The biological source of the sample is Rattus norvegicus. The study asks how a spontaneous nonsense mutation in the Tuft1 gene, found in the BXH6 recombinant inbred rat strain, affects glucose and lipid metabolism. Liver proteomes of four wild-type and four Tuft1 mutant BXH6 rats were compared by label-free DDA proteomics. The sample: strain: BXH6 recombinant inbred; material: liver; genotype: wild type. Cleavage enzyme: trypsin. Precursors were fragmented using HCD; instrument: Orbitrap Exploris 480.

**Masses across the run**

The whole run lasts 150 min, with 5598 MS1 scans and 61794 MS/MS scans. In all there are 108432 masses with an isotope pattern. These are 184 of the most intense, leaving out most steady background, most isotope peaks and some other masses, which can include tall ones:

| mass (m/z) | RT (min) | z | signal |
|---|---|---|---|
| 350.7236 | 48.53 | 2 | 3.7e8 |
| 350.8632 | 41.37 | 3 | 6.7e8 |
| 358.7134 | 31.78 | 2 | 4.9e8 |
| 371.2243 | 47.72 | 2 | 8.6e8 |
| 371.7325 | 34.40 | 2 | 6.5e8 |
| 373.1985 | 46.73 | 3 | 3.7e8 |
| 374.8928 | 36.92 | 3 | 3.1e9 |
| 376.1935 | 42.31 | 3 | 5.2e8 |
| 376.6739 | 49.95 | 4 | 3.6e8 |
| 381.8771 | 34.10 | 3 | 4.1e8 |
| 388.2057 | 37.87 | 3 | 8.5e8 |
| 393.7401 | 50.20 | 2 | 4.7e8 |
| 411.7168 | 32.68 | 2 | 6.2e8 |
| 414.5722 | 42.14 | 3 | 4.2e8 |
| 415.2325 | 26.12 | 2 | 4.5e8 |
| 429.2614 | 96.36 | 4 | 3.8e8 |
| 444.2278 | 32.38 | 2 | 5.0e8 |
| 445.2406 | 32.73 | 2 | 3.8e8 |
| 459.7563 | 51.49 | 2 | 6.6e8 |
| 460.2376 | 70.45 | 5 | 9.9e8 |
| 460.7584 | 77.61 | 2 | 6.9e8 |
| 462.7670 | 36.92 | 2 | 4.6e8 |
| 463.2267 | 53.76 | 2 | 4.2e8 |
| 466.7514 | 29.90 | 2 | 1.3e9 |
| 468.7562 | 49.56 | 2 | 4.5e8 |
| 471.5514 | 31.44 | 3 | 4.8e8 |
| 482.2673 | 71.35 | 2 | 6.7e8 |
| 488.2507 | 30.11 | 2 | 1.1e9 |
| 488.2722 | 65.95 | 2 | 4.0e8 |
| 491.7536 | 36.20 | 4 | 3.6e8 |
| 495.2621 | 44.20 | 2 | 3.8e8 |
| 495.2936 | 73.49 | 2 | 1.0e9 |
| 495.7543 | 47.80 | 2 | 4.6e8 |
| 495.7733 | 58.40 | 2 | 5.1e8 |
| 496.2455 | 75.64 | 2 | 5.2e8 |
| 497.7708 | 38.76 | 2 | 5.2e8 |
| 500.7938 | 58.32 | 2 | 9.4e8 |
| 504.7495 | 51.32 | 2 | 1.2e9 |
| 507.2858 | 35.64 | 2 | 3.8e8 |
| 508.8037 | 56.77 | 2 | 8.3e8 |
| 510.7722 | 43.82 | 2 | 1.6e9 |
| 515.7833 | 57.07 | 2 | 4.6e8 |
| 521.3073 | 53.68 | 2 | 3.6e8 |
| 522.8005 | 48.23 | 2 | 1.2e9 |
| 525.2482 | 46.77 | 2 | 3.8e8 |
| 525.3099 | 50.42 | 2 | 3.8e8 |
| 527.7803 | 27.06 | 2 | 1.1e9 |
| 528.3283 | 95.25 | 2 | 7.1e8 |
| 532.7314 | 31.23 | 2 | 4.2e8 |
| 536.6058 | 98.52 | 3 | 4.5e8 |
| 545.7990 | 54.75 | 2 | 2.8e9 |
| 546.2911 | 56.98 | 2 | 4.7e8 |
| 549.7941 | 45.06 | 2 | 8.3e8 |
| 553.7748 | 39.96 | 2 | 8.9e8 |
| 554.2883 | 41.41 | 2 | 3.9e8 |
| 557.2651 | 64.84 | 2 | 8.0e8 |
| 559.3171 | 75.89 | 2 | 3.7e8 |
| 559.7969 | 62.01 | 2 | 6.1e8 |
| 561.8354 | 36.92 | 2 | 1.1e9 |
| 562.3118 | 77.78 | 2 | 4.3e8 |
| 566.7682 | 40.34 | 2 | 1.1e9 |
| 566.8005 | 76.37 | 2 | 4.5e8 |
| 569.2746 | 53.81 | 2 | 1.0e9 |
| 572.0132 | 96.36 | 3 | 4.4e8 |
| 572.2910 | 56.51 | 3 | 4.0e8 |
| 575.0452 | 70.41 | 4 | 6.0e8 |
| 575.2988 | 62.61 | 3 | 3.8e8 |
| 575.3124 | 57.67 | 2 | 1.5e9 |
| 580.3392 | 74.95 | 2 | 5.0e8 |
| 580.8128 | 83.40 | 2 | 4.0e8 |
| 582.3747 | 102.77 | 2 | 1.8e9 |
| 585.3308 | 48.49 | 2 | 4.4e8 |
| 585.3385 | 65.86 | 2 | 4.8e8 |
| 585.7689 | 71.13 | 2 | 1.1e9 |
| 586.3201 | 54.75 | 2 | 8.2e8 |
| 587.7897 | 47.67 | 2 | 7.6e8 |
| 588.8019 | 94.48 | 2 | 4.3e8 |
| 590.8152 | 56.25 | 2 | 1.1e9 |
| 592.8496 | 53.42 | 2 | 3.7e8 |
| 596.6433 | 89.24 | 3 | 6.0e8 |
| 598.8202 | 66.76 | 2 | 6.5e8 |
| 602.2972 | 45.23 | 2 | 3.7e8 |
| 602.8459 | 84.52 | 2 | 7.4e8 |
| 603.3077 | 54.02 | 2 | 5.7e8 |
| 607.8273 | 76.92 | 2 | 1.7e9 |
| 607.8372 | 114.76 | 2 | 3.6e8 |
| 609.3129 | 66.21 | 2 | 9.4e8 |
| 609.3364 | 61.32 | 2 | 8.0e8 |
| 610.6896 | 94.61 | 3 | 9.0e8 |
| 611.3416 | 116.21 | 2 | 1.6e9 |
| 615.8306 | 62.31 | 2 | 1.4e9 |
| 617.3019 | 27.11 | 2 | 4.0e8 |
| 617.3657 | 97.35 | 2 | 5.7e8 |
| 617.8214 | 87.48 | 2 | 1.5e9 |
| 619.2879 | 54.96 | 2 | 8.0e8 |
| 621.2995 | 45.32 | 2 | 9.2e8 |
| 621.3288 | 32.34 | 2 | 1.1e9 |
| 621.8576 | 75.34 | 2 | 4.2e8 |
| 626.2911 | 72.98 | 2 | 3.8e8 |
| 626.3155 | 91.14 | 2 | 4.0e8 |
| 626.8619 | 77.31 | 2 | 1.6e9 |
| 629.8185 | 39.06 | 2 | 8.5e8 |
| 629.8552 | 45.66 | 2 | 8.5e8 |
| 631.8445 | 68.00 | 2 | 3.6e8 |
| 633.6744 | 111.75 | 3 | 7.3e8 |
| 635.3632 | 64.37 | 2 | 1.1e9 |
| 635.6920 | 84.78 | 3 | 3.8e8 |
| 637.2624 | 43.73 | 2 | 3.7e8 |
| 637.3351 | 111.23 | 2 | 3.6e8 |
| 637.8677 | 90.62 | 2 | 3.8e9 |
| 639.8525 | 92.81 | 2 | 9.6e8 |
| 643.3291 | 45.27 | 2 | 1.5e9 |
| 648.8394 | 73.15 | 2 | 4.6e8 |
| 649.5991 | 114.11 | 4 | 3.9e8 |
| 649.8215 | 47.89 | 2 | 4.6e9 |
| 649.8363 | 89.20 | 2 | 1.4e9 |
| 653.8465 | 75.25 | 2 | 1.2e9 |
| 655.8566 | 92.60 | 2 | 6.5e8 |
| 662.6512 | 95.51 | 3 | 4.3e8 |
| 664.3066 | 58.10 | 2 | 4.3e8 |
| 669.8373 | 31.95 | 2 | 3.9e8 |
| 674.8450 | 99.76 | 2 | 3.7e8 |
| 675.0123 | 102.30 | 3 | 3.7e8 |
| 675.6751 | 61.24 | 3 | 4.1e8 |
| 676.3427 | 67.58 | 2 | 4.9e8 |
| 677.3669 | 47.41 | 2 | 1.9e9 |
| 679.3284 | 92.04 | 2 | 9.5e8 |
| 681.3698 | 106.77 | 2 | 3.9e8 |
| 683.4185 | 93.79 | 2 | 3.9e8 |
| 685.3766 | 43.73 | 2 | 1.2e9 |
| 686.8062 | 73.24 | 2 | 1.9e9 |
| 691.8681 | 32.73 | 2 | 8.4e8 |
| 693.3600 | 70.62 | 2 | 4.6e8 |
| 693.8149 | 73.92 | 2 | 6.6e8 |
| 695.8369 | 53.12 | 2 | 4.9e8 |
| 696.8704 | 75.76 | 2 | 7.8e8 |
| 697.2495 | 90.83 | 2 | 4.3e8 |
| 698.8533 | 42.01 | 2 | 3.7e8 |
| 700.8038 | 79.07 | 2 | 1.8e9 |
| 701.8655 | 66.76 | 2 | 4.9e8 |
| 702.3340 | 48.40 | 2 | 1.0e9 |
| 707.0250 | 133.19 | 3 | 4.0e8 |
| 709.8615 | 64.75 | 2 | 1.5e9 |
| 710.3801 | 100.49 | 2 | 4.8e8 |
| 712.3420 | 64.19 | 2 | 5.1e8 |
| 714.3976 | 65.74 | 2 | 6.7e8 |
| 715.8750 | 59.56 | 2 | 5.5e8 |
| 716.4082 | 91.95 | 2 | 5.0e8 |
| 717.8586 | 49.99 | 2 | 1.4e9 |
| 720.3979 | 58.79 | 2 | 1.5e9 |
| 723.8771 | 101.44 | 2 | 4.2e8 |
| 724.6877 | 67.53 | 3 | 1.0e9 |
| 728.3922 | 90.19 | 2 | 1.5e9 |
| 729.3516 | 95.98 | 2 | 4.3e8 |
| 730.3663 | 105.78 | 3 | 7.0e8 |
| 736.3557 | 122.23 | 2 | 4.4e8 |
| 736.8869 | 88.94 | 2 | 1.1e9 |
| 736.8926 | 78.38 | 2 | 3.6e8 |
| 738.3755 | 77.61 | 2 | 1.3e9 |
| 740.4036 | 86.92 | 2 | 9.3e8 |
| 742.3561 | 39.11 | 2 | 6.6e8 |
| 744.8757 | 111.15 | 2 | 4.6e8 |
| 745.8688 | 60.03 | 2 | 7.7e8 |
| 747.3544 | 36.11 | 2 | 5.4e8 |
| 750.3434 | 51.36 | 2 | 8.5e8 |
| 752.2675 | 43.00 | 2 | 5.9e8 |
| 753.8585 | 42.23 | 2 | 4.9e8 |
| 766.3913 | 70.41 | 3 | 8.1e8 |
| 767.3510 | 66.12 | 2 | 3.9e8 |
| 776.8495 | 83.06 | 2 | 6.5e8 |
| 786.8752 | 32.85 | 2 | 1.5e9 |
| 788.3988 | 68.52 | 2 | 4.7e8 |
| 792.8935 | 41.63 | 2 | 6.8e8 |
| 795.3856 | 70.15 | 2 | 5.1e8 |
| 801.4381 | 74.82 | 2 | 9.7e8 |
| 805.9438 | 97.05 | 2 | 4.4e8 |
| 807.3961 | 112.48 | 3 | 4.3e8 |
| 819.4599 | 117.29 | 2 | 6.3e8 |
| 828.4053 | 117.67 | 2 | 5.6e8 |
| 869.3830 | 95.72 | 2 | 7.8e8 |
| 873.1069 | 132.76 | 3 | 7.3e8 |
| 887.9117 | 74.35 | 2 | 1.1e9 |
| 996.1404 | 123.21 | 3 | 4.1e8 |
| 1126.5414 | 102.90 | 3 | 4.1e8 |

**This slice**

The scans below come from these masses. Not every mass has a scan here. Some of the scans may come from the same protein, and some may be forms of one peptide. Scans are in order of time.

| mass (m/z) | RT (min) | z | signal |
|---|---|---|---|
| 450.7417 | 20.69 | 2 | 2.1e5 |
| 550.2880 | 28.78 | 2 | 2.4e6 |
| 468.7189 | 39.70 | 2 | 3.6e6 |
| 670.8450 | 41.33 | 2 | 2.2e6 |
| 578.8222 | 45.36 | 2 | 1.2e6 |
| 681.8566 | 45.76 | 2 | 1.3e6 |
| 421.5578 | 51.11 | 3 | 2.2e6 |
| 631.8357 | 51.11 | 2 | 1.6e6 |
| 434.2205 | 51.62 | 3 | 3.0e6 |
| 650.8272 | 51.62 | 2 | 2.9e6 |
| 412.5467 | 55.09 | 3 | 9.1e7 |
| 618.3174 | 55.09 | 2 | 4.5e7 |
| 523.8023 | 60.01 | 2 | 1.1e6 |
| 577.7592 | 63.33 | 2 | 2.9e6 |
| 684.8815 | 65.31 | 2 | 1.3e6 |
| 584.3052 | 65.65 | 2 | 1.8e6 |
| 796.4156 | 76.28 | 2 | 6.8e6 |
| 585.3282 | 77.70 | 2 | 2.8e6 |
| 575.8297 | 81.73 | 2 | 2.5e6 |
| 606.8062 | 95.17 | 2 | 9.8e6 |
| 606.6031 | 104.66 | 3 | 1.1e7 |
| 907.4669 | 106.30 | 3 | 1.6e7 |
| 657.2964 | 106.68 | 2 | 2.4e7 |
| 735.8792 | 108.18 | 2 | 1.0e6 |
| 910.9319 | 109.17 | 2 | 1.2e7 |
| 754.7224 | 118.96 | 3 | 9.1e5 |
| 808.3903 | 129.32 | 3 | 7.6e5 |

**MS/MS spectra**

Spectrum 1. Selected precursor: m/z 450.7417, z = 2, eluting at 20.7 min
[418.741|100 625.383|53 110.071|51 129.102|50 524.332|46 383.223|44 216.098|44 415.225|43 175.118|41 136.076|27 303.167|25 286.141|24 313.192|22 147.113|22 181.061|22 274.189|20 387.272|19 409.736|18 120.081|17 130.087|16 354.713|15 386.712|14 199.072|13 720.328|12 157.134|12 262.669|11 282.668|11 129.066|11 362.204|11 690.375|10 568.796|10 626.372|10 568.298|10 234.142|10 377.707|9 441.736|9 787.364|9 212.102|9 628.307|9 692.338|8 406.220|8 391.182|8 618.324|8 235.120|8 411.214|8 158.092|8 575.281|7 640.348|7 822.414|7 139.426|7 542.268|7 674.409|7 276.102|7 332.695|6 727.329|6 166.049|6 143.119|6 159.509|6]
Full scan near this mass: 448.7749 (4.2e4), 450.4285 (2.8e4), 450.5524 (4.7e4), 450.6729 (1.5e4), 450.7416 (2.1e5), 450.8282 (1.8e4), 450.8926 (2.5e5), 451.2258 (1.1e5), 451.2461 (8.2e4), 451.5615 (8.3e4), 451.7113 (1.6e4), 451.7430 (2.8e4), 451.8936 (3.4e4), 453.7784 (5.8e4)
Ions assigned: {"y1": 175.118, "y2": 274.189, "y3": 387.272, "y4": 524.332, "y4²⁺": 262.669, "y5": 625.383, "y5²⁺": 313.192, "y6²⁺": 386.712, "y7²⁺": 415.225, "b2": 129.066, "b3": 276.102, "y1-NH3": 158.092, "y6-CH4SO²⁺": 354.713, "y6-H2O²⁺": 377.707, "y7-CH4SO²⁺": 383.223, "y7-H2O²⁺": 406.220, "b3-CH4SO": 212.102, "precursor-CH4SO²⁺": 418.741, "precursor-H2O²⁺": 441.736, "H immonium": 110.071}
Plausible peptides:
* AGM[+15.9949]THIVR [0.99]

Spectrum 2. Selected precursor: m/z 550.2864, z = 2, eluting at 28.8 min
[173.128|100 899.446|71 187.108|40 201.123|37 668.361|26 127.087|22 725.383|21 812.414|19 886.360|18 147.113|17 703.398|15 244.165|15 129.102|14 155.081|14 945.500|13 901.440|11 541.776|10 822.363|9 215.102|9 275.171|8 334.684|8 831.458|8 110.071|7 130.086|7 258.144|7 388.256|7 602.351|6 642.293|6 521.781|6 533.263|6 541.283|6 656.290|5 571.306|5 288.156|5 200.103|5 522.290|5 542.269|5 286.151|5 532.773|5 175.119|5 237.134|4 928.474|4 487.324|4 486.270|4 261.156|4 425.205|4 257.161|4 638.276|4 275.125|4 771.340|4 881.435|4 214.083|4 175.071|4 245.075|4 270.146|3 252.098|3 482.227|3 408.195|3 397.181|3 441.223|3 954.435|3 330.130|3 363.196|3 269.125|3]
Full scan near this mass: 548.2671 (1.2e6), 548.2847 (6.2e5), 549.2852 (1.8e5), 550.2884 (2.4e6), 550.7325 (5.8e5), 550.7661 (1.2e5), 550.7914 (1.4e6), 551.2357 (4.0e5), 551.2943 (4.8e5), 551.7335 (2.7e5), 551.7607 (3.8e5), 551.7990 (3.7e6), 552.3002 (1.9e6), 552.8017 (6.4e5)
Ions assigned: {"y1": 147.113, "y2": 275.171, "y3": 388.256, "y4": 487.324, "y5": 602.351, "y6": 703.398, "y7": 831.458, "y8": 945.500, "y9²⁺": 521.781, "b2": 155.081, "b3": 269.125, "b4": 397.181, "y1-H2O": 129.102, "y1-NH3": 130.086, "y2-H2O": 257.161, "y2-NH3": 258.144, "y8-NH3": 928.474, "b3-NH3": 252.098, "a2": 127.087, "precursor-H2O²⁺": 541.283, "precursor-NH3²⁺": 541.776}
Plausible peptides:
* GPNQTDVLQK [0.90]

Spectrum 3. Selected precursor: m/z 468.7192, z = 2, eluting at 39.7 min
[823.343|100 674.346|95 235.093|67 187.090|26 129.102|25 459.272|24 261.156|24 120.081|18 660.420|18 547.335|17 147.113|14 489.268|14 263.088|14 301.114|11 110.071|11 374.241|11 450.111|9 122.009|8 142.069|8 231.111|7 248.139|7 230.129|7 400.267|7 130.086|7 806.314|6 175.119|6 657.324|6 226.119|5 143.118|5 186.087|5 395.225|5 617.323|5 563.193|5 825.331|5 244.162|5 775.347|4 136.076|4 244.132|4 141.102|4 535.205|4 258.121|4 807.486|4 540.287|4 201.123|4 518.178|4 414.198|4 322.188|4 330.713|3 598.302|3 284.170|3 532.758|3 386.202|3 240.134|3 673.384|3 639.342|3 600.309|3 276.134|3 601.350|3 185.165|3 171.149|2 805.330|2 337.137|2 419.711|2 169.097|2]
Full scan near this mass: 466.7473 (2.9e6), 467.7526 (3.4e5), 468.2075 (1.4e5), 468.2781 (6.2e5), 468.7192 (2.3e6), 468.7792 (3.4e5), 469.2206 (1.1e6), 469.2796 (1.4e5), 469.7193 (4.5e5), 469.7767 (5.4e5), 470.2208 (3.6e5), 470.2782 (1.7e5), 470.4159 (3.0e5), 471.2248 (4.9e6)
Ions assigned: {"y1": 147.113, "y2": 261.156, "y3": 374.241, "y4": 489.268, "y5": 617.323, "y6": 674.346, "y7": 823.343, "b2": 263.088, "b5": 563.193, "y1-H2O": 129.102, "y1-NH3": 130.086, "y2-NH3": 244.132, "y6-NH3": 657.324, "y7-H2O": 805.330, "y7-NH3": 806.314, "a2": 235.093, "int GQ": 186.087, "int GQD": 301.114, "int GQDL": 414.198, "int C[+45.9877]GQD": 450.111}
Plausible peptides:
* LC[+45.9877]GQDLNK [0.99]

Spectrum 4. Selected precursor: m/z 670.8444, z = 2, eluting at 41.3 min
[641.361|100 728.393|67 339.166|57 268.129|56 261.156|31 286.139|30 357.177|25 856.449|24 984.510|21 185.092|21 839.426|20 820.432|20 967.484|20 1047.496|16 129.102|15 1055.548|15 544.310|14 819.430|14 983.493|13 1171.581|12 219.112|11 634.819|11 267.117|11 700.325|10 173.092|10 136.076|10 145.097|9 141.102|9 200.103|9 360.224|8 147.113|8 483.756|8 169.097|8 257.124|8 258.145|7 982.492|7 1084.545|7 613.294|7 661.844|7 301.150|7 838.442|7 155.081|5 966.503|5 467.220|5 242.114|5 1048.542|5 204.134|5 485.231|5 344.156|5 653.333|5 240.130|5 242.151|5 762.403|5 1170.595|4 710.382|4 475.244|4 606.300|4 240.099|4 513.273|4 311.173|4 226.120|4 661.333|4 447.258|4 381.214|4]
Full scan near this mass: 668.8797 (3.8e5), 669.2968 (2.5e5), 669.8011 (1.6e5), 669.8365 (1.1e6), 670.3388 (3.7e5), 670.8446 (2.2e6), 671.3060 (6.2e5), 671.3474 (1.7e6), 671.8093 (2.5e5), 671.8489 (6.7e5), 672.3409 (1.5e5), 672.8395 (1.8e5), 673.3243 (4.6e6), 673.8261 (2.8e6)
Ions assigned: {"y1": 147.113, "y2": 204.134, "y3": 261.156, "y4": 360.224, "y5": 447.258, "y6": 544.310, "y7": 641.361, "y8": 728.393, "y9": 856.449, "y10": 984.510, "y11": 1055.548, "b2": 185.092, "b3": 286.139, "b4": 357.177, "b5": 485.231, "b6": 613.294, "b7": 700.325, "y1-H2O": 129.102, "y8-H2O": 710.382, "y9-H2O": 838.442, "y9-NH3": 839.426, "y10-H2O": 966.503, "y10-NH3": 967.484, "y10-H2O²⁺": 483.756, "b3-H2O": 268.129, "b4-H2O": 339.166, "b5-H2O": 467.220, "a3": 258.145, "precursor-H2O²⁺": 661.844, "int AT-CO": 145.097, "int AT-H2O": 155.081, "int AT": 173.092, "int AQ": 200.103, "int QQ": 257.124, "int TAQ": 301.150, "int QQS": 344.156, "int PPSV": 381.214}
Plausible peptides:
* [+42.0106]-AATAQQSPPSVGGK [0.99]

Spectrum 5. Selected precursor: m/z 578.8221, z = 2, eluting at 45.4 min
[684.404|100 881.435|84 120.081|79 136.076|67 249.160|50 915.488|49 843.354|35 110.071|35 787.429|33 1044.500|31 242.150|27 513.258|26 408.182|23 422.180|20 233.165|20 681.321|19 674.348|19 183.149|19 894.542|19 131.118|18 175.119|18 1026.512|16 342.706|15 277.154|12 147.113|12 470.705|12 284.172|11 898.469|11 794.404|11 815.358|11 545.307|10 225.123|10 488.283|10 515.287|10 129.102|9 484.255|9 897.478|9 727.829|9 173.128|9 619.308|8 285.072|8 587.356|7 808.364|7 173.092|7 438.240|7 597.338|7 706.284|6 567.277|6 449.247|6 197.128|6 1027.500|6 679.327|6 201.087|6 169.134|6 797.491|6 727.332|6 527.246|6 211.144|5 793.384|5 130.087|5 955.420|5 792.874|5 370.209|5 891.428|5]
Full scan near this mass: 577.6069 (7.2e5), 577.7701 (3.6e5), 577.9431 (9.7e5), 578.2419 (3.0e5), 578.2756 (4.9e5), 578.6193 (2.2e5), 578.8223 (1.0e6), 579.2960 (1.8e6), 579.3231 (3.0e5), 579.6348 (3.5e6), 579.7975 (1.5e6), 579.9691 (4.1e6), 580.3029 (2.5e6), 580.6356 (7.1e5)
Ions assigned: {"y1": 175.119, "y4": 545.307, "y5": 674.348, "y6": 787.429, "y7": 915.488, "b2": 242.150, "b3": 370.209, "y7-H2O": 897.478, "y7-NH3": 898.469, "y7-H2O²⁺": 449.247, "y8-NH3": 1026.512, "b2-NH3": 225.123}
Plausible peptides:
* LQQLEEQLR [0.99]
Another precursor seems to contribute: YGAHNYHPLPVALER/3 at m/z 579.63, with y4 488.283, y6 684.404, y7 797.491, b7 843.354, y8 894.542

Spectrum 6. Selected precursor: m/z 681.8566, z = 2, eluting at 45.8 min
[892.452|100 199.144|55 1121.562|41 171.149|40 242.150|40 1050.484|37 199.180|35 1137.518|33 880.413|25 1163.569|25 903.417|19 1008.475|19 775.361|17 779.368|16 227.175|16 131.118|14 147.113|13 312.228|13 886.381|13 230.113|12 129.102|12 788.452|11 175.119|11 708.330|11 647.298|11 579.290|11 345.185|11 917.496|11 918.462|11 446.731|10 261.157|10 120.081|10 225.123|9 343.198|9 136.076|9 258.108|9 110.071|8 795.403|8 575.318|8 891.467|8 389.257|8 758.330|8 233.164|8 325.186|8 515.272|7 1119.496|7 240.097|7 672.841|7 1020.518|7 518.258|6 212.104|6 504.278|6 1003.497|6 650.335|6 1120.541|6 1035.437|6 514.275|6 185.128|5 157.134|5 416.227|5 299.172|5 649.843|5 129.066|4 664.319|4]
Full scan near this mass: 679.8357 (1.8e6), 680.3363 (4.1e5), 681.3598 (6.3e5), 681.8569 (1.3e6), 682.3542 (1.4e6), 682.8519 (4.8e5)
Ions assigned: {"y1": 147.113, "y7": 788.452, "y8": 917.496, "b2": 185.128, "b3": 299.172, "y1-H2O": 129.102, "a2": 157.134, "precursor-H2O²⁺": 672.841}
Plausible peptides:
* LANM[+15.9949]EAEINTLK [0.75]
* other [0.25]

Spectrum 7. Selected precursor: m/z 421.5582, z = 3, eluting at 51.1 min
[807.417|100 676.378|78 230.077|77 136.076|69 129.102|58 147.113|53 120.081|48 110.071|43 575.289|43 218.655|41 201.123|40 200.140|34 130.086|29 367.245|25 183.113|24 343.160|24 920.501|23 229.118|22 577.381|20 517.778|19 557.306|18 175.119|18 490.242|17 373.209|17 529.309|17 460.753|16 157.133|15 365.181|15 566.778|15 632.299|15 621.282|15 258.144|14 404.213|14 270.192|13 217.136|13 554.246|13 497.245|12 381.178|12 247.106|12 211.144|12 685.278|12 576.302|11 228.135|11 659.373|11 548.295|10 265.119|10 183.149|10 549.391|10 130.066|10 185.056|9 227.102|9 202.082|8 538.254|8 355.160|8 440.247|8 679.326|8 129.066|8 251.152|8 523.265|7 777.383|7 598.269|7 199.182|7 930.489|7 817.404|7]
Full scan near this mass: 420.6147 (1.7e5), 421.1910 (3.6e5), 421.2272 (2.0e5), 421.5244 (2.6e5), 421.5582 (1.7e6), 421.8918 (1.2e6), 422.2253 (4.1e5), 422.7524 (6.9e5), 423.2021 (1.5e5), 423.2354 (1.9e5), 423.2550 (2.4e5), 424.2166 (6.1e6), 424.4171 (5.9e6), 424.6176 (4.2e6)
Ions assigned: {"y1": 147.113, "y3": 373.209, "y4": 529.309, "y5": 676.378, "y6": 807.417, "y6²⁺": 404.213, "y7": 920.501, "y7²⁺": 460.753, "y8²⁺": 517.778, "y9²⁺": 575.289, "b2": 229.118, "b3": 343.160, "y1-H2O": 129.102, "y1-NH3": 130.086, "y2-H2O": 258.144, "y2-NH3²⁺": 130.066, "y9-NH3²⁺": 566.778, "a2": 201.123, "int NL-CO": 200.140, "int DN-CO": 202.082, "int PE": 227.102, "int NL": 228.135, "int DN": 230.077, "F immonium": 120.081}
Plausible peptides:
* LDNLMFRPEK [0.99]

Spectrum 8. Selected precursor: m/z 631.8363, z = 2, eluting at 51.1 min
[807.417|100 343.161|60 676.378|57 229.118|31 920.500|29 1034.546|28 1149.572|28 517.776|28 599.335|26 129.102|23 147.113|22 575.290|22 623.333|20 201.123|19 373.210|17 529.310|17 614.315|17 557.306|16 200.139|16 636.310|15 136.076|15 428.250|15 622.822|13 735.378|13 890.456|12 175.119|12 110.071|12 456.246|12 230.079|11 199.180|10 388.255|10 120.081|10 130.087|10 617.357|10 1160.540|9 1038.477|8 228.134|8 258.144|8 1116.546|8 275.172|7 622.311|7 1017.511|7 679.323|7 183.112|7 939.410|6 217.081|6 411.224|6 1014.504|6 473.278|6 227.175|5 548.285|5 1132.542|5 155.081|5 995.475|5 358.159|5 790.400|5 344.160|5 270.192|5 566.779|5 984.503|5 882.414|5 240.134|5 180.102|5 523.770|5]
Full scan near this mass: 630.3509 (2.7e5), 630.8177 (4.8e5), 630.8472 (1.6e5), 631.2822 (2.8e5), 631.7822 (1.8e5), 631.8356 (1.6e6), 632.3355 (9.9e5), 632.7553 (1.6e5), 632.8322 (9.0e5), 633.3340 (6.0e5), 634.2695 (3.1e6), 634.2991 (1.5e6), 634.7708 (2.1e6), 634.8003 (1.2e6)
The same neutral mass as scan 7, in a different charge state and at about the same time. Recurring here: that scan's y1, y3, y4, y5, y6, y7, y8²⁺ and y9²⁺.
Ions assigned: {"y1": 147.113, "y3": 373.210, "y4": 529.310, "y5": 676.378, "y6": 807.417, "y7": 920.500, "y8": 1034.546, "y8²⁺": 517.776, "y9": 1149.572, "y9²⁺": 575.290, "b2": 229.118, "b3": 343.161, "b4": 456.246, "b7": 890.456, "b9": 1116.546, "y1-H2O": 129.102, "y1-NH3": 130.087, "y2-H2O": 258.144, "y8-NH3": 1017.511, "y9-NH3": 1132.542, "y9-NH3²⁺": 566.779, "a2": 201.123, "a4": 428.250, "precursor-H2O²⁺": 622.822, "int NL-CO": 200.139, "int NL": 228.134, "int DN": 230.079, "F immonium": 120.081}
Plausible peptides:
* LDNLMFRPEK [0.99]

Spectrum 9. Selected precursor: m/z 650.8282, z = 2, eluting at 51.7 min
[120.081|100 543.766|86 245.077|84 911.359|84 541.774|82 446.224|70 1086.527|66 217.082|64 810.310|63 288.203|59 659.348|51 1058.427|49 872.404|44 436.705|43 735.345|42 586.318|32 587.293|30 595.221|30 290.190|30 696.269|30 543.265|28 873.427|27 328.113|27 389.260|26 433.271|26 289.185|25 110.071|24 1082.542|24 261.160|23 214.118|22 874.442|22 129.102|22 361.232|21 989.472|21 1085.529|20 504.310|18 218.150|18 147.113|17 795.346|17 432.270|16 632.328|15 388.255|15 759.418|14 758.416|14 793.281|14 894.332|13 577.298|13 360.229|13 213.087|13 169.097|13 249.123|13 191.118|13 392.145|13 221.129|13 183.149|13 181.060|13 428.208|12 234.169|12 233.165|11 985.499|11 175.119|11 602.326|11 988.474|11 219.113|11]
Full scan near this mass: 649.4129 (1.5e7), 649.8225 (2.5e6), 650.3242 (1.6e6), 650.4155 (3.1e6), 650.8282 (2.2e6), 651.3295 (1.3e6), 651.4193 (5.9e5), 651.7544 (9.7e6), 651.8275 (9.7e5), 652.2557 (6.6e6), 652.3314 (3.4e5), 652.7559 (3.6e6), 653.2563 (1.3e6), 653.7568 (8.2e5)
Ions assigned: {"y1": 175.119, "y2": 288.203, "y6": 735.345, "y7": 872.404, "y7²⁺": 436.705, "y9": 1082.542, "y9²⁺": 541.774, "y10²⁺": 577.298, "b2": 219.113, "a2": 191.118, "H immonium": 110.071, "F immonium": 120.081}
Plausible peptides:
* FAPLHSMNDLR [0.99]
Another precursor seems to contribute: DEFTNTC[+45.9877]PSDK/2 at m/z 651.76, with y1 147.113, b2 245.077, b3 392.145, y4 446.224, y5 595.221, y6 696.269, y7 810.310, y8 911.359, y9 1058.427

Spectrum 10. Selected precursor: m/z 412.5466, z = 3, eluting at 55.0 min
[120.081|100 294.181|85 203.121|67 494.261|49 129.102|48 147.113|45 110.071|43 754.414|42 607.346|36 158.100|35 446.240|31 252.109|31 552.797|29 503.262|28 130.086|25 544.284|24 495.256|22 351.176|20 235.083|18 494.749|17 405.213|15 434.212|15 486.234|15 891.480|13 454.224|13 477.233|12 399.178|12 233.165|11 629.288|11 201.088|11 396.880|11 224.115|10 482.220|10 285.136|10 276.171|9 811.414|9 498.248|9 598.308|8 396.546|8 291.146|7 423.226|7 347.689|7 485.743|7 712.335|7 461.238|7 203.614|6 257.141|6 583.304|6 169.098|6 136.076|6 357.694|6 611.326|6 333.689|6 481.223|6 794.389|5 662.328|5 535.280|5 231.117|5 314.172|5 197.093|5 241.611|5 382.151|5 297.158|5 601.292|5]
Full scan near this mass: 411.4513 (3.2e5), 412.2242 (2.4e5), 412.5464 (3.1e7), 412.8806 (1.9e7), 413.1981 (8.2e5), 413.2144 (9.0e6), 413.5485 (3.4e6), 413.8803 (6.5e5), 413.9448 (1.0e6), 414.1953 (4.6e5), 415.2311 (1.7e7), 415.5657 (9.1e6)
Ions assigned: {"y1": 147.113, "y2": 294.181, "y3": 423.226, "y4": 494.261, "y5": 607.346, "y6": 754.414, "y7": 891.480, "y7²⁺": 446.240, "y8²⁺": 503.262, "y9²⁺": 552.797, "b2": 231.117, "b4": 482.220, "b4²⁺": 241.611, "b5": 629.288, "y1-H2O": 129.102, "y1-NH3": 130.086, "y2-H2O": 276.171, "y3-H2O": 405.213, "y4-NH3": 477.233, "y8-NH3²⁺": 494.749, "y9-NH3²⁺": 544.284, "a2": 203.121, "a4": 454.224, "a5": 601.292, "int AE": 201.088, "int NH-CO": 224.115, "int NH": 252.109, "int HF-CO": 257.141, "int HF": 285.136, "int IAE": 314.172, "int VNH": 351.176, "int NHF": 399.178, "int FIAE": 461.238, "int VNHF": 498.248, "H immonium": 110.071, "F immonium": 120.081}
Plausible peptides:
* MVNHFIAEFK [0.99]

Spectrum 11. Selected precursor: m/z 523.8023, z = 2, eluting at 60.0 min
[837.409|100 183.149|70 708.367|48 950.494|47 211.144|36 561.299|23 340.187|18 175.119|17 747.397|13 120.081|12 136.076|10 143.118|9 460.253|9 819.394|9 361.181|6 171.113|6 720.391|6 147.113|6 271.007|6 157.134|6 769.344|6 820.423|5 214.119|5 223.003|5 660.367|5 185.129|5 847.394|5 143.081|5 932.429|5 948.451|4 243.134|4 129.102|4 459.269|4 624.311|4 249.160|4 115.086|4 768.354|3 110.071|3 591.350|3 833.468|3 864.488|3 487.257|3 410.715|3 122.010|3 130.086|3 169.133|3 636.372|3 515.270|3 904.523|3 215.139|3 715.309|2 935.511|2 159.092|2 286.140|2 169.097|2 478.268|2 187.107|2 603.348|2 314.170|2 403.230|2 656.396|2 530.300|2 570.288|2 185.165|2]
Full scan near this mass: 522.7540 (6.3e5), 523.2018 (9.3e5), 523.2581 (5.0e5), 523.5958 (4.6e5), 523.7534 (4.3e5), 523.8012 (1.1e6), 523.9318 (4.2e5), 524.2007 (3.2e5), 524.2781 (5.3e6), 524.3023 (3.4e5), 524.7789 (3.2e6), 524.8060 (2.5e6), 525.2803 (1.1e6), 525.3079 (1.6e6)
Ions assigned: {"y1": 147.113, "y4": 478.268, "y5": 591.350, "y6": 720.391, "y7": 833.468, "y8": 904.523, "b2": 143.081, "b3": 214.119, "y1-H2O": 129.102, "y1-NH3": 130.086, "y6-CH4SO": 656.396, "a2": 115.086}
Plausible peptides:
* AAALEIAM[+15.9949]IK [0.90]

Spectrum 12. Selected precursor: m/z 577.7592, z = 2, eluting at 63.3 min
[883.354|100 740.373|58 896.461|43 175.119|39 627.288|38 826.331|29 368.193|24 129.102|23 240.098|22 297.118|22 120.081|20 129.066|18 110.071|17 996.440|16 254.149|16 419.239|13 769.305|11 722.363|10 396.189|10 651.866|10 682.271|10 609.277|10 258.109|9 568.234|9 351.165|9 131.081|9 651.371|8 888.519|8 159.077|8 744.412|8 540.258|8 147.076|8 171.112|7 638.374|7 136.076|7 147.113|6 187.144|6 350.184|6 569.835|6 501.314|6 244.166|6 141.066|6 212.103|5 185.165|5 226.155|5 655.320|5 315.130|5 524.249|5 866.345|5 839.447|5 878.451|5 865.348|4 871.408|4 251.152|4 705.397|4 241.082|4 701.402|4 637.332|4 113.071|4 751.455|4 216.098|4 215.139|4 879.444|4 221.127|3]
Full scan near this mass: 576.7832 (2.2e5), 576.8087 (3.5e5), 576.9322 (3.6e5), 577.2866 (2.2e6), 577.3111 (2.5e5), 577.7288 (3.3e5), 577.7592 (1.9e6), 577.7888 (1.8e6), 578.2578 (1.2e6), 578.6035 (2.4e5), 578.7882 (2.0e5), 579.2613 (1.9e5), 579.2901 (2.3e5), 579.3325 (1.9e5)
Ions assigned: {"y1": 175.119, "y3": 419.239, "y4": 568.234, "y5": 682.271, "y6": 769.305, "y7": 826.331, "y8": 883.354, "y9": 996.440, "b2": 159.077, "y8-H2O": 865.348, "b2-H2O": 141.066, "b3-H2O": 254.149, "b5-H2O": 368.193, "a2": 131.081, "a3": 244.166, "int LG": 171.112, "int TL-CO": 187.144, "int TL": 215.139, "F immonium": 120.081, "y8-H2O 13C": 866.345}
Plausible peptides:
* GTLGGSNC[+45.9877]PFR [0.99]

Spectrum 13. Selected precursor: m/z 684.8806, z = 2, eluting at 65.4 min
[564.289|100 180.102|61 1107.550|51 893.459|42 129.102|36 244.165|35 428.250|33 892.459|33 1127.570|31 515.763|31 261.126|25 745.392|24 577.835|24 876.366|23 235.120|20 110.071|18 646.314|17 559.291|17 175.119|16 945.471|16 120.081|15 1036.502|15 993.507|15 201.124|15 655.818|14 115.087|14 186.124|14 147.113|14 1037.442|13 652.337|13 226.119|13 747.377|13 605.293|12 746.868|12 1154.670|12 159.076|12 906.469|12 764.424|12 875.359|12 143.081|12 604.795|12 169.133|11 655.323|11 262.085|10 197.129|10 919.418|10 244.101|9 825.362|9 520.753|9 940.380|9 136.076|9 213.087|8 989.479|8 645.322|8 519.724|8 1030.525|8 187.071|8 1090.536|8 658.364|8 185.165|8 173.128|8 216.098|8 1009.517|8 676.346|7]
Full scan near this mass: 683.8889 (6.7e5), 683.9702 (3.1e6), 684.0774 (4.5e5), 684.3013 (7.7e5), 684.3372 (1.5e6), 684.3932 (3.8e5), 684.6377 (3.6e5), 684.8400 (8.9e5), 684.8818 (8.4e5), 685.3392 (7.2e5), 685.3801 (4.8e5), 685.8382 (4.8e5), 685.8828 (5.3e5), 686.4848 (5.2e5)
Ions assigned: {"y1": 175.119, "y6": 764.424, "y7": 893.459, "y8": 1030.525, "y8²⁺": 515.763, "y9": 1127.570, "y9²⁺": 564.289, "H immonium": 110.071}
Plausible peptides:
* KLPHELC[+45.9877]TLIR [0.99]
Another precursor seems to contribute: IM[+15.9949]NTFSVMPSPK/2 at m/z 684.34, with y1 147.113, y2 244.165, b2 261.126, y4 428.250, y5 559.291, y6 658.364, y7 745.392, y8 892.459, y9 993.507, y10 1107.550

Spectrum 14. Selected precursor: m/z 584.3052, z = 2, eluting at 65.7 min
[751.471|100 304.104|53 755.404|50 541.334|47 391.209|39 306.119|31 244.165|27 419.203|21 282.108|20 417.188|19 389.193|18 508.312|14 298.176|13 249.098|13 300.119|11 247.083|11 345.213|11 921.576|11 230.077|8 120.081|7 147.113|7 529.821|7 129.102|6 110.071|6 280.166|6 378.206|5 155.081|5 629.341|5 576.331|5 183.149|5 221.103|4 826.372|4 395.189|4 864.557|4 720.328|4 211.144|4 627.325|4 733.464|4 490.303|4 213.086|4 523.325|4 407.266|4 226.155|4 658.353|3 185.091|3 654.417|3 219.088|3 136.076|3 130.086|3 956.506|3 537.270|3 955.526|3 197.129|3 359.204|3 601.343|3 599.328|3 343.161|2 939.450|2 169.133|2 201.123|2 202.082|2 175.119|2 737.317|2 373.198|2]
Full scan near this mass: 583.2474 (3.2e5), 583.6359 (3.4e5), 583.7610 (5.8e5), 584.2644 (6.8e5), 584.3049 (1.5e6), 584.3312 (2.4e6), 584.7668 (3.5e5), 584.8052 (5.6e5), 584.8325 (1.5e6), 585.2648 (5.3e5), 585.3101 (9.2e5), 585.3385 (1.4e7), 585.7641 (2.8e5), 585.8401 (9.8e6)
Ions assigned: {"y1": 175.119, "y3": 359.204, "y6": 658.353, "y7": 755.404, "y7²⁺": 378.206, "y9": 955.526, "b2": 213.086, "b3": 300.119, "b3-H2O": 282.108, "b4-H2O": 395.189, "a2": 185.091}
Plausible peptides:
* DPSLPGLEPSR [0.99]

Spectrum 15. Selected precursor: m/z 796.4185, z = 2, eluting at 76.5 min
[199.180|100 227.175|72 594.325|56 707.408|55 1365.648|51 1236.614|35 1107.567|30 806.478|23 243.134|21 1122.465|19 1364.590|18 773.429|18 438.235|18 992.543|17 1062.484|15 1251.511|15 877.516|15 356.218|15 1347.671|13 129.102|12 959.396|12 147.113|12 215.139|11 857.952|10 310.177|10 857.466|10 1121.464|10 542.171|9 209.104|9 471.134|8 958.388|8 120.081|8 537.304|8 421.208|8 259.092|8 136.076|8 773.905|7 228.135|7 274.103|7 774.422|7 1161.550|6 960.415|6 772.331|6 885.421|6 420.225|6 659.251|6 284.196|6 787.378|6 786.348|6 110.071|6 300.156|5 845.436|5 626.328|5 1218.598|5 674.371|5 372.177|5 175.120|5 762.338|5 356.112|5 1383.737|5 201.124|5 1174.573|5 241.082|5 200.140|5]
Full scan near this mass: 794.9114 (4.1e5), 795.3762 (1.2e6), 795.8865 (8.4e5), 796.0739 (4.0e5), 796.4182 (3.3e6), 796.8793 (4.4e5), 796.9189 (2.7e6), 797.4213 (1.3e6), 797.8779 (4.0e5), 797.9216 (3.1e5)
Ions assigned: {"y1": 147.113, "y2": 310.177, "y3": 438.235, "y4": 537.304, "y5": 594.325, "y6": 707.408, "y7": 806.478, "y8": 877.516, "y9": 992.543, "y10": 1107.567, "y11": 1236.614, "y12": 1365.648, "b2": 227.175, "b3": 356.218, "b7": 786.348, "b8": 885.421, "y1-H2O": 129.102, "y3-H2O": 420.225, "y3-NH3": 421.208, "y11-H2O": 1218.598, "a2": 199.180, "int VQ-CO": 200.140, "int LE-CO": 215.139, "int VQ": 228.135, "int EE-H2O": 241.082, "int LE": 243.134, "int EE": 259.092, "int AVI": 284.196, "int LEE": 372.177, "Y immonium": 136.076}
Plausible peptides:
* LLEEDDAVIGVQYK [0.99]

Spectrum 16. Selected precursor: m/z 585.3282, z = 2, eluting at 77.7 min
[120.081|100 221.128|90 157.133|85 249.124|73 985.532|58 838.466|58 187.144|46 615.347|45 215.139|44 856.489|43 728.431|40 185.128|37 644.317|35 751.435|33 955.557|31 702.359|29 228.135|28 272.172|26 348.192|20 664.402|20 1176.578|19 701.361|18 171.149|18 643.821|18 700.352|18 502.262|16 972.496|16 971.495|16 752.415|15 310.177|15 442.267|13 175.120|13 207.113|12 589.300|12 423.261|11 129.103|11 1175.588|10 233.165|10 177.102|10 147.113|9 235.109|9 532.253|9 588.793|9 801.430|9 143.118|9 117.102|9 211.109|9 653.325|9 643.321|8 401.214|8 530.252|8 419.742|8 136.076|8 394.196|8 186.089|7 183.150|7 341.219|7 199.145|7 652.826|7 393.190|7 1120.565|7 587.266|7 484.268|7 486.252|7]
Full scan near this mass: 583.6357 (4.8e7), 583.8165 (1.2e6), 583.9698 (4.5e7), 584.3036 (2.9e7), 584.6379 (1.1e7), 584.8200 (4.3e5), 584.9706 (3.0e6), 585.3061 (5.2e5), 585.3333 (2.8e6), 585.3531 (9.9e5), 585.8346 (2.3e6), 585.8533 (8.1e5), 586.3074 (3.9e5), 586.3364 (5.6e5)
Ions assigned: {"y1": 147.113, "y2": 310.177, "y3": 423.261, "y6": 664.402, "y7": 751.435, "y8": 838.466, "y8²⁺": 419.742, "y9": 985.532, "b2": 185.128, "y1-H2O": 129.103, "y9-H2O²⁺": 484.268, "b4-H2O": 401.214, "a2": 157.133, "int LFS": 348.192, "F immonium": 120.081, "Y immonium": 136.076}
Plausible peptides:
* ALFSSGAILYK [0.90]
Another precursor seems to contribute: TLVQILTEPR/2 at m/z 585.35, with y1 175.120, b2 215.139, y2 272.172, b4 442.267, y4 502.262, y5 615.347, y6 728.431, y7 856.489, y8 955.557

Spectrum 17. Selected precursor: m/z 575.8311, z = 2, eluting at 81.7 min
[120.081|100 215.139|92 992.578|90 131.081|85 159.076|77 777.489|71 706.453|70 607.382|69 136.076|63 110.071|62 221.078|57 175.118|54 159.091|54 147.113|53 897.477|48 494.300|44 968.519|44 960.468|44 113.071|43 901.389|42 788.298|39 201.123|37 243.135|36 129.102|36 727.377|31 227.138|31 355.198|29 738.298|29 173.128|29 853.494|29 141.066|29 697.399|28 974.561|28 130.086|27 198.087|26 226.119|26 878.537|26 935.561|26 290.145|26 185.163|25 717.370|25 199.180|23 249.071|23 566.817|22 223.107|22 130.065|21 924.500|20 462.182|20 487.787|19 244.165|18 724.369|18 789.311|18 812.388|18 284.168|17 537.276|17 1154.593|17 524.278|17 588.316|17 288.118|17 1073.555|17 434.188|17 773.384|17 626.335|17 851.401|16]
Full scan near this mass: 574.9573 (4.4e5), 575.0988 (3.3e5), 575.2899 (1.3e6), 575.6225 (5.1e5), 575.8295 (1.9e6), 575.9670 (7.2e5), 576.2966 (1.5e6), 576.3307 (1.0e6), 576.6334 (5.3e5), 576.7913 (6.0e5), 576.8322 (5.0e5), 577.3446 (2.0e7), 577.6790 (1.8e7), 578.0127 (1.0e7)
Ions assigned: {"y1": 147.113, "y4": 494.300, "y5": 607.382, "y6": 706.453, "y7": 777.489, "y8": 878.537, "y9": 935.561, "y10": 992.578, "b2": 159.076, "y1-H2O": 129.102, "y1-NH3": 130.086, "y10-H2O": 974.561, "y10-H2O²⁺": 487.787, "b2-H2O": 141.066, "b3-H2O": 198.087, "a2": 131.081, "precursor-H2O²⁺": 566.817, "F immonium": 120.081}
Plausible peptides:
* GTGGTAVLSFLK [0.99]
Another precursor seems to contribute: LEDTLWAGLTDQHVK/3 at m/z 575.97, with b2 243.135, y6 727.377, y8 897.477, y9 968.519, y10 1154.593

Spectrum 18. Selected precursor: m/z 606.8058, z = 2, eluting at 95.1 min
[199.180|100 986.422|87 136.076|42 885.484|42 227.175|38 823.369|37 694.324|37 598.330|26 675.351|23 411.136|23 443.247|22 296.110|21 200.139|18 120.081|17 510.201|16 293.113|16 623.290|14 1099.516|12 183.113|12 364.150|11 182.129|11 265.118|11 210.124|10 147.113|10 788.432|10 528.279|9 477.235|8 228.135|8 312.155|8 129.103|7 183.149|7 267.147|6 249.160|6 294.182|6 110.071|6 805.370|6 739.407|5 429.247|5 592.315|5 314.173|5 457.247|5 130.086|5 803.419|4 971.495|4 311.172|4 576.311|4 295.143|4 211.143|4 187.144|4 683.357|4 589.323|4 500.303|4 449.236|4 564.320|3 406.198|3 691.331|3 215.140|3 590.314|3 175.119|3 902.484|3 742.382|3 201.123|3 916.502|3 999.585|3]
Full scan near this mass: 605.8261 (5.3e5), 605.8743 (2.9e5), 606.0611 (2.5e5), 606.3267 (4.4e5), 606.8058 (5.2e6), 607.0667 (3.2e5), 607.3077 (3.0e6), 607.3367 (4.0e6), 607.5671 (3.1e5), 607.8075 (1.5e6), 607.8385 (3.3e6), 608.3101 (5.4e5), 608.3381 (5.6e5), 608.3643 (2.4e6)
Ions assigned: {"y1": 147.113, "y2": 296.110, "y3": 411.136, "y4": 510.201, "y5": 623.290, "y6": 694.324, "y7": 823.369, "y8": 986.422, "y9": 1099.516, "b2": 227.175, "b5": 590.314, "y1-H2O": 129.103, "y1-NH3": 130.086, "a2": 199.180, "int YE-CO": 265.118, "int YE": 293.113, "int EAL": 314.173, "int YEA": 364.150, "int LYE": 406.198, "int LYEA": 477.235, "Y immonium": 136.076}
Plausible peptides:
* LLYEALVDC[+45.9877]K [0.99]
Another precursor seems to contribute: QVTPLFAYFK/2 at m/z 607.34, with b2 228.135, y2 294.182, y3 457.247, y4 528.279, y5 675.351, y6 788.432, y7 885.484

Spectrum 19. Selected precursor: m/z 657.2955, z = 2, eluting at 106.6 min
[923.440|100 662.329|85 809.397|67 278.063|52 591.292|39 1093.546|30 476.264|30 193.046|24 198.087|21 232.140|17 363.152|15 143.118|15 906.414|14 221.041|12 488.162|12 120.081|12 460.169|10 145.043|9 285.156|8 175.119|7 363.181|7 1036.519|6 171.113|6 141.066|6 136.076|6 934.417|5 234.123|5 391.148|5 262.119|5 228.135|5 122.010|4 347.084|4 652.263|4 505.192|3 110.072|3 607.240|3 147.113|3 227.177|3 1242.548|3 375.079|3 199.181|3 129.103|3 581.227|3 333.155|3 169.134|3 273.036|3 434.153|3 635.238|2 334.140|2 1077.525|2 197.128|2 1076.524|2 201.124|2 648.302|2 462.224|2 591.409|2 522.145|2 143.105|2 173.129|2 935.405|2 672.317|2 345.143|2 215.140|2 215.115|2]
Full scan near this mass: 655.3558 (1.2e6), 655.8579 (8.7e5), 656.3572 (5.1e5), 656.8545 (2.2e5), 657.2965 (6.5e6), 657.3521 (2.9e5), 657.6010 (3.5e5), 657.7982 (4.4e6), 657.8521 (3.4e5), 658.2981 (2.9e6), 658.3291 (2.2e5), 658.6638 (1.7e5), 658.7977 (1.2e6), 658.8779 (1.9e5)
Ions assigned: {"y1": 175.119, "y2": 232.140, "y3": 363.181, "y4": 476.264, "y5": 591.292, "y6": 662.329, "y7": 809.397, "y8": 923.440, "y8²⁺": 462.224, "y9": 1036.519, "y10": 1093.546, "y11": 1242.548, "b2": 221.041, "b3": 278.063, "b4": 391.148, "b5": 505.192, "b6": 652.263, "y2-NH3": 215.115, "y8-NH3": 906.414, "y10-NH3": 1076.524, "b5-NH3": 488.162, "b6-NH3": 635.238, "a2": 193.046, "a4": 363.152, "int GL-CO": 143.118, "int GL": 171.113, "int LN": 228.135, "int NF-CO": 234.123, "int NF": 262.119, "int GLN": 285.156, "int NFA": 333.155, "int FAD": 334.140, "int C[+45.9877]GLN": 434.153, "F immonium": 120.081, "y10-NH3 13C": 1077.525}
Plausible peptides:
* AC[+45.9877]GLNFADLMGR [0.99]

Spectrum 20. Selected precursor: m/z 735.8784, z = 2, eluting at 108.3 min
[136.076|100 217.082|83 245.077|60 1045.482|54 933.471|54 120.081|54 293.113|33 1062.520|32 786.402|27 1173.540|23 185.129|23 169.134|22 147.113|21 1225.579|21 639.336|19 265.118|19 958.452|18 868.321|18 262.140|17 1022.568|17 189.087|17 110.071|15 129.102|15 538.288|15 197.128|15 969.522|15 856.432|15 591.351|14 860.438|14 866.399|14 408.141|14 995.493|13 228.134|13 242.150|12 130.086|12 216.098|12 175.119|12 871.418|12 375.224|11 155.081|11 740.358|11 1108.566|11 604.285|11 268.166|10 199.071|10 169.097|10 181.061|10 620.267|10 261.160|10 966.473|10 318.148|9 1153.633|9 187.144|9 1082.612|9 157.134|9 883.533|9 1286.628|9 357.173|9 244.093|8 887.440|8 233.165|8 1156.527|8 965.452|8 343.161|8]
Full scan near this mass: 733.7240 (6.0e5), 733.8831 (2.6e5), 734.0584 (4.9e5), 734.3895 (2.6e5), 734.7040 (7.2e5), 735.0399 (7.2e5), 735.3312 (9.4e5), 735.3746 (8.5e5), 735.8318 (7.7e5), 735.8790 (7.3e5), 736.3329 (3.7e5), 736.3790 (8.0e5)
Ions assigned: {"y1": 175.119, "y7": 871.418, "y8": 958.452, "y9": 1045.482, "y10": 1173.540, "y11": 1286.628, "b2": 185.129, "a2": 157.134, "F immonium": 120.081}
Plausible peptides:
* LALQSSSC[+45.9877]LSLFR [0.99]

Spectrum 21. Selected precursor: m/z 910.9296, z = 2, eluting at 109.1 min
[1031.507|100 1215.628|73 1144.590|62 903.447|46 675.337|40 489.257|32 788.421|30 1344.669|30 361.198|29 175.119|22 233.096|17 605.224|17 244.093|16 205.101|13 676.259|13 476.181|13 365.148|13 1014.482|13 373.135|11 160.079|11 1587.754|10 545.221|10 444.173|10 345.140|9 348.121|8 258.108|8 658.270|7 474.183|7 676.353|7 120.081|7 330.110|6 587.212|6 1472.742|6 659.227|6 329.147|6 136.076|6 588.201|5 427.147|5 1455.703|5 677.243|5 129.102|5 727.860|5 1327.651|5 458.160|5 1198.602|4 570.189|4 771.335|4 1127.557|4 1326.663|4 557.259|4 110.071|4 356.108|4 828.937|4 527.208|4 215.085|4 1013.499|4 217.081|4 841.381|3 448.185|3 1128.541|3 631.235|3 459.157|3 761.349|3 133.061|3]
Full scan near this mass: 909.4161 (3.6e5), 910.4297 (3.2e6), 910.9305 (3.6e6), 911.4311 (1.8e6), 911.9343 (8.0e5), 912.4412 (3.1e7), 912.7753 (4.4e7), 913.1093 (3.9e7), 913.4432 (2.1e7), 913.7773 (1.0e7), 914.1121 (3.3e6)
Ions assigned: {"y1": 175.119, "y2": 361.198, "y3": 489.257, "y4": 675.337, "y5": 788.421, "y6": 903.447, "y7": 1031.507, "y8": 1144.590, "y9": 1215.628, "y10": 1344.669, "y12": 1587.754, "b2": 233.096, "b3": 348.121, "b4": 476.181, "b5": 605.224, "b6": 676.259, "y7-H2O": 1013.499, "y7-NH3": 1014.482, "y8-NH3": 1127.557, "y9-NH3": 1198.602, "y10-H2O": 1326.663, "y10-NH3": 1327.651, "y11-NH3": 1455.703, "y11-H2O²⁺": 727.860, "b2-H2O": 215.085, "b3-H2O": 330.110, "b4-NH3": 459.157, "b5-H2O": 587.212, "b5-NH3": 588.201, "b7-H2O": 771.335, "a2": 205.101, "a4": 448.185, "int TD": 217.081, "int DQ": 244.093, "int QE": 258.108, "int QEA": 329.147, "int TDQ": 345.140, "int DQE": 373.135, "int DQEA": 444.173, "int TDQE": 474.183}
Plausible peptides:
* MTDQEAIQDLWQWR picked at isotope +1 [0.90]

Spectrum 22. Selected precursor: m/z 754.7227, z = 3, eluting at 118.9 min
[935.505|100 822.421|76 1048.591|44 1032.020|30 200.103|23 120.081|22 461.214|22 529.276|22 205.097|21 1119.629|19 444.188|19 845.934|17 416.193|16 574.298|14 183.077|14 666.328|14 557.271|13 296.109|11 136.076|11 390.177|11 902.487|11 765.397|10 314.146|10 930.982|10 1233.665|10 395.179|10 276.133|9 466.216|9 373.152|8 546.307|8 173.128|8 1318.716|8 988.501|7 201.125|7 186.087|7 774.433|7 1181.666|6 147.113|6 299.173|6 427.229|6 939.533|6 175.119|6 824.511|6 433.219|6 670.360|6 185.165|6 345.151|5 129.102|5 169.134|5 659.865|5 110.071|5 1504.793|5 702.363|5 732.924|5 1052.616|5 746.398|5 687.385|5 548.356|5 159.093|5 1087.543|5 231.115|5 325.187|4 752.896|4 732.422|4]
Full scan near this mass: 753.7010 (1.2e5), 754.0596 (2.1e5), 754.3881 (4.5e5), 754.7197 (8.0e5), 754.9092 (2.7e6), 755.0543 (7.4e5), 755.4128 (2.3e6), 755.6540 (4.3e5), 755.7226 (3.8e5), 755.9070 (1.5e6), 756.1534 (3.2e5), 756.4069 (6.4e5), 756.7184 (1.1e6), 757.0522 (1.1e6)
Ions assigned: {"y1": 175.119, "y4": 548.356, "y6": 824.511, "y7": 939.533, "y8": 1052.616, "y9": 1181.666, "y10": 1318.716, "y10²⁺": 659.865, "y12": 1504.793, "y12²⁺": 752.896, "y13²⁺": 845.934, "y14²⁺": 902.487, "y15²⁺": 930.982, "y16²⁺": 988.501, "y17²⁺": 1032.020, "b2": 200.103, "y18-NH3²⁺": 1087.543, "b2-NH3": 183.077, "int WGE": 373.152, "H immonium": 110.071, "F immonium": 120.081, "Y immonium": 136.076, "W immonium": 159.093}
Plausible peptides:
* AQSDGIWGEHEIDYILFLR [0.90]

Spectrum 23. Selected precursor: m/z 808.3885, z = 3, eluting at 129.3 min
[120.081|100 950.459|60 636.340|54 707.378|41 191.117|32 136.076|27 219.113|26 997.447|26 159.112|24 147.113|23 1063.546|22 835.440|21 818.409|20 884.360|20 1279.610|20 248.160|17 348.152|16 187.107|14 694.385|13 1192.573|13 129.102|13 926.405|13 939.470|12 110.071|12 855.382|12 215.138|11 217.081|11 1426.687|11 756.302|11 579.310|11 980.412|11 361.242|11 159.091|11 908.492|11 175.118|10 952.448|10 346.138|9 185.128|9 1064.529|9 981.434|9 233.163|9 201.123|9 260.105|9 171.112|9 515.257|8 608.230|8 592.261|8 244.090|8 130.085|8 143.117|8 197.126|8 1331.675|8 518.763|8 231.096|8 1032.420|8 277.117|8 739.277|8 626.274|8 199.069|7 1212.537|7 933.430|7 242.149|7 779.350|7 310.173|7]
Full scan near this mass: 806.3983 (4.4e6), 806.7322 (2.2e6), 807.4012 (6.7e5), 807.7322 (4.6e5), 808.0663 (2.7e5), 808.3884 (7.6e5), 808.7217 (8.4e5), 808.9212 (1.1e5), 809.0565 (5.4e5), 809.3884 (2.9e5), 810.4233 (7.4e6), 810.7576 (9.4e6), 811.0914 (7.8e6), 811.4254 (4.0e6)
Ions assigned: {"y1": 147.113, "y2": 248.160, "y3": 361.242, "y5": 579.310, "y6": 636.340, "y7": 707.378, "y8": 835.440, "y9": 950.459, "y10": 1063.546, "y11": 1192.573, "y12": 1279.610, "y13": 1426.687, "b2": 219.113, "b3": 348.152, "b6": 756.302, "b7": 884.360, "b8": 997.447, "y1-H2O": 129.102, "y1-NH3": 130.085, "y8-NH3": 818.409, "y9-NH3": 933.430, "b5-NH3": 608.230, "b6-NH3": 739.277, "b8-NH3": 980.412, "a2": 191.117, "int LT-H2O": 197.126, "int SE-H2O": 199.069, "int LT": 215.138, "int SE": 217.081, "int QI": 242.149, "int DQ": 244.090, "int MQ": 260.105, "int FE": 277.117, "F immonium": 120.081, "Y immonium": 136.076}
Plausible peptides:
* AFEYNMQIFSELDQAGSMLTK [0.90]

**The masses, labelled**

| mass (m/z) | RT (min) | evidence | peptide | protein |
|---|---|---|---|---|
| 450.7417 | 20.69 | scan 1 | AGM[+15.9949]THIVR | Rpl3 |
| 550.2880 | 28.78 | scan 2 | GPNQTDVLQK | Ifit3 |
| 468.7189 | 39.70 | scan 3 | LC[+45.9877]GQDLNK | Dpagt1 |
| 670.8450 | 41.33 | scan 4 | [+42.0106]-AATAQQSPPSVGGK | THUMP domain containing 1 (A0ABK0LET2) |
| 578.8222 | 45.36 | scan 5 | LQQLEEQLR | Angptl6 |
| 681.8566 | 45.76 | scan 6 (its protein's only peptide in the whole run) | LANM[+15.9949]EAEINTLK (uncertain) | Mbl1, if the peptide is right (rests on one peptide) |
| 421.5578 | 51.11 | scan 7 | LDNLMFRPEK | Acad10 |
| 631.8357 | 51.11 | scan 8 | LDNLMFRPEK | Acad10 |
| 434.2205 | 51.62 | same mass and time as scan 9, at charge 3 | FAPLHSMNDLR | Coq3 |
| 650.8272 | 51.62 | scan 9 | FAPLHSMNDLR | Coq3 |
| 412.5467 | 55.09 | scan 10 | MVNHFIAEFK | Hspa8 |
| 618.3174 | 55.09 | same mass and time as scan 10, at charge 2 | MVNHFIAEFK | Hspa8 |
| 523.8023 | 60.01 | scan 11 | AAALEIAM[+15.9949]IK | Acad10 |
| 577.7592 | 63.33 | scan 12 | GTLGGSNC[+45.9877]PFR | Hmox2 |
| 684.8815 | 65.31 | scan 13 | KLPHELC[+45.9877]TLIR | Pmpca |
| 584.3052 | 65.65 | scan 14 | DPSLPGLEPSR | Acad10 |
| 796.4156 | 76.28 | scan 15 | LLEEDDAVIGVQYK | Sqle |
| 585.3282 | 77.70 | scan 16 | ALFSSGAILYK | Sqle |
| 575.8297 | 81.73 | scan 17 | GTGGTAVLSFLK | Ido2 |
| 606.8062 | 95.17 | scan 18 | LLYEALVDC[+45.9877]K | Eif3m |
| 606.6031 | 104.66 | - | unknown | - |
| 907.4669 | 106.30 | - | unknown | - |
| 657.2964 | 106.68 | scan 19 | AC[+45.9877]GLNFADLMGR | Vat1 |
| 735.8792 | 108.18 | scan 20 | LALQSSSC[+45.9877]LSLFR | Nckap1 |
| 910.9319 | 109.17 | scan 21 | MTDQEAIQDLWQWR picked at isotope +1 | Npm1 |
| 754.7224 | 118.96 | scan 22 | AQSDGIWGEHEIDYILFLR | Idi1 |
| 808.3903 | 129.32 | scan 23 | AFEYNMQIFSELDQAGSMLTK | Hmox2 |

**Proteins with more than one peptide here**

- Scans 7, 8, 11 and 14: 3 peptides of Acyl-CoA dehydrogenase family, member 10 (Acad10, A0ABZ3NNP8). These scans cover residues 373-383, 466-475 and 988-997 of its 1100 residues.
- Scans 12 and 23: 2 peptides of Heme oxygenase 2 (Hmox2, P23711). These scans cover residues 225-245 and 274-284 of its 315 residues.
- Scans 15 and 16: 2 peptides of Squalene monooxygenase (Sqle, P52020). These scans cover residues 252-265 and 545-555 of its 573 residues.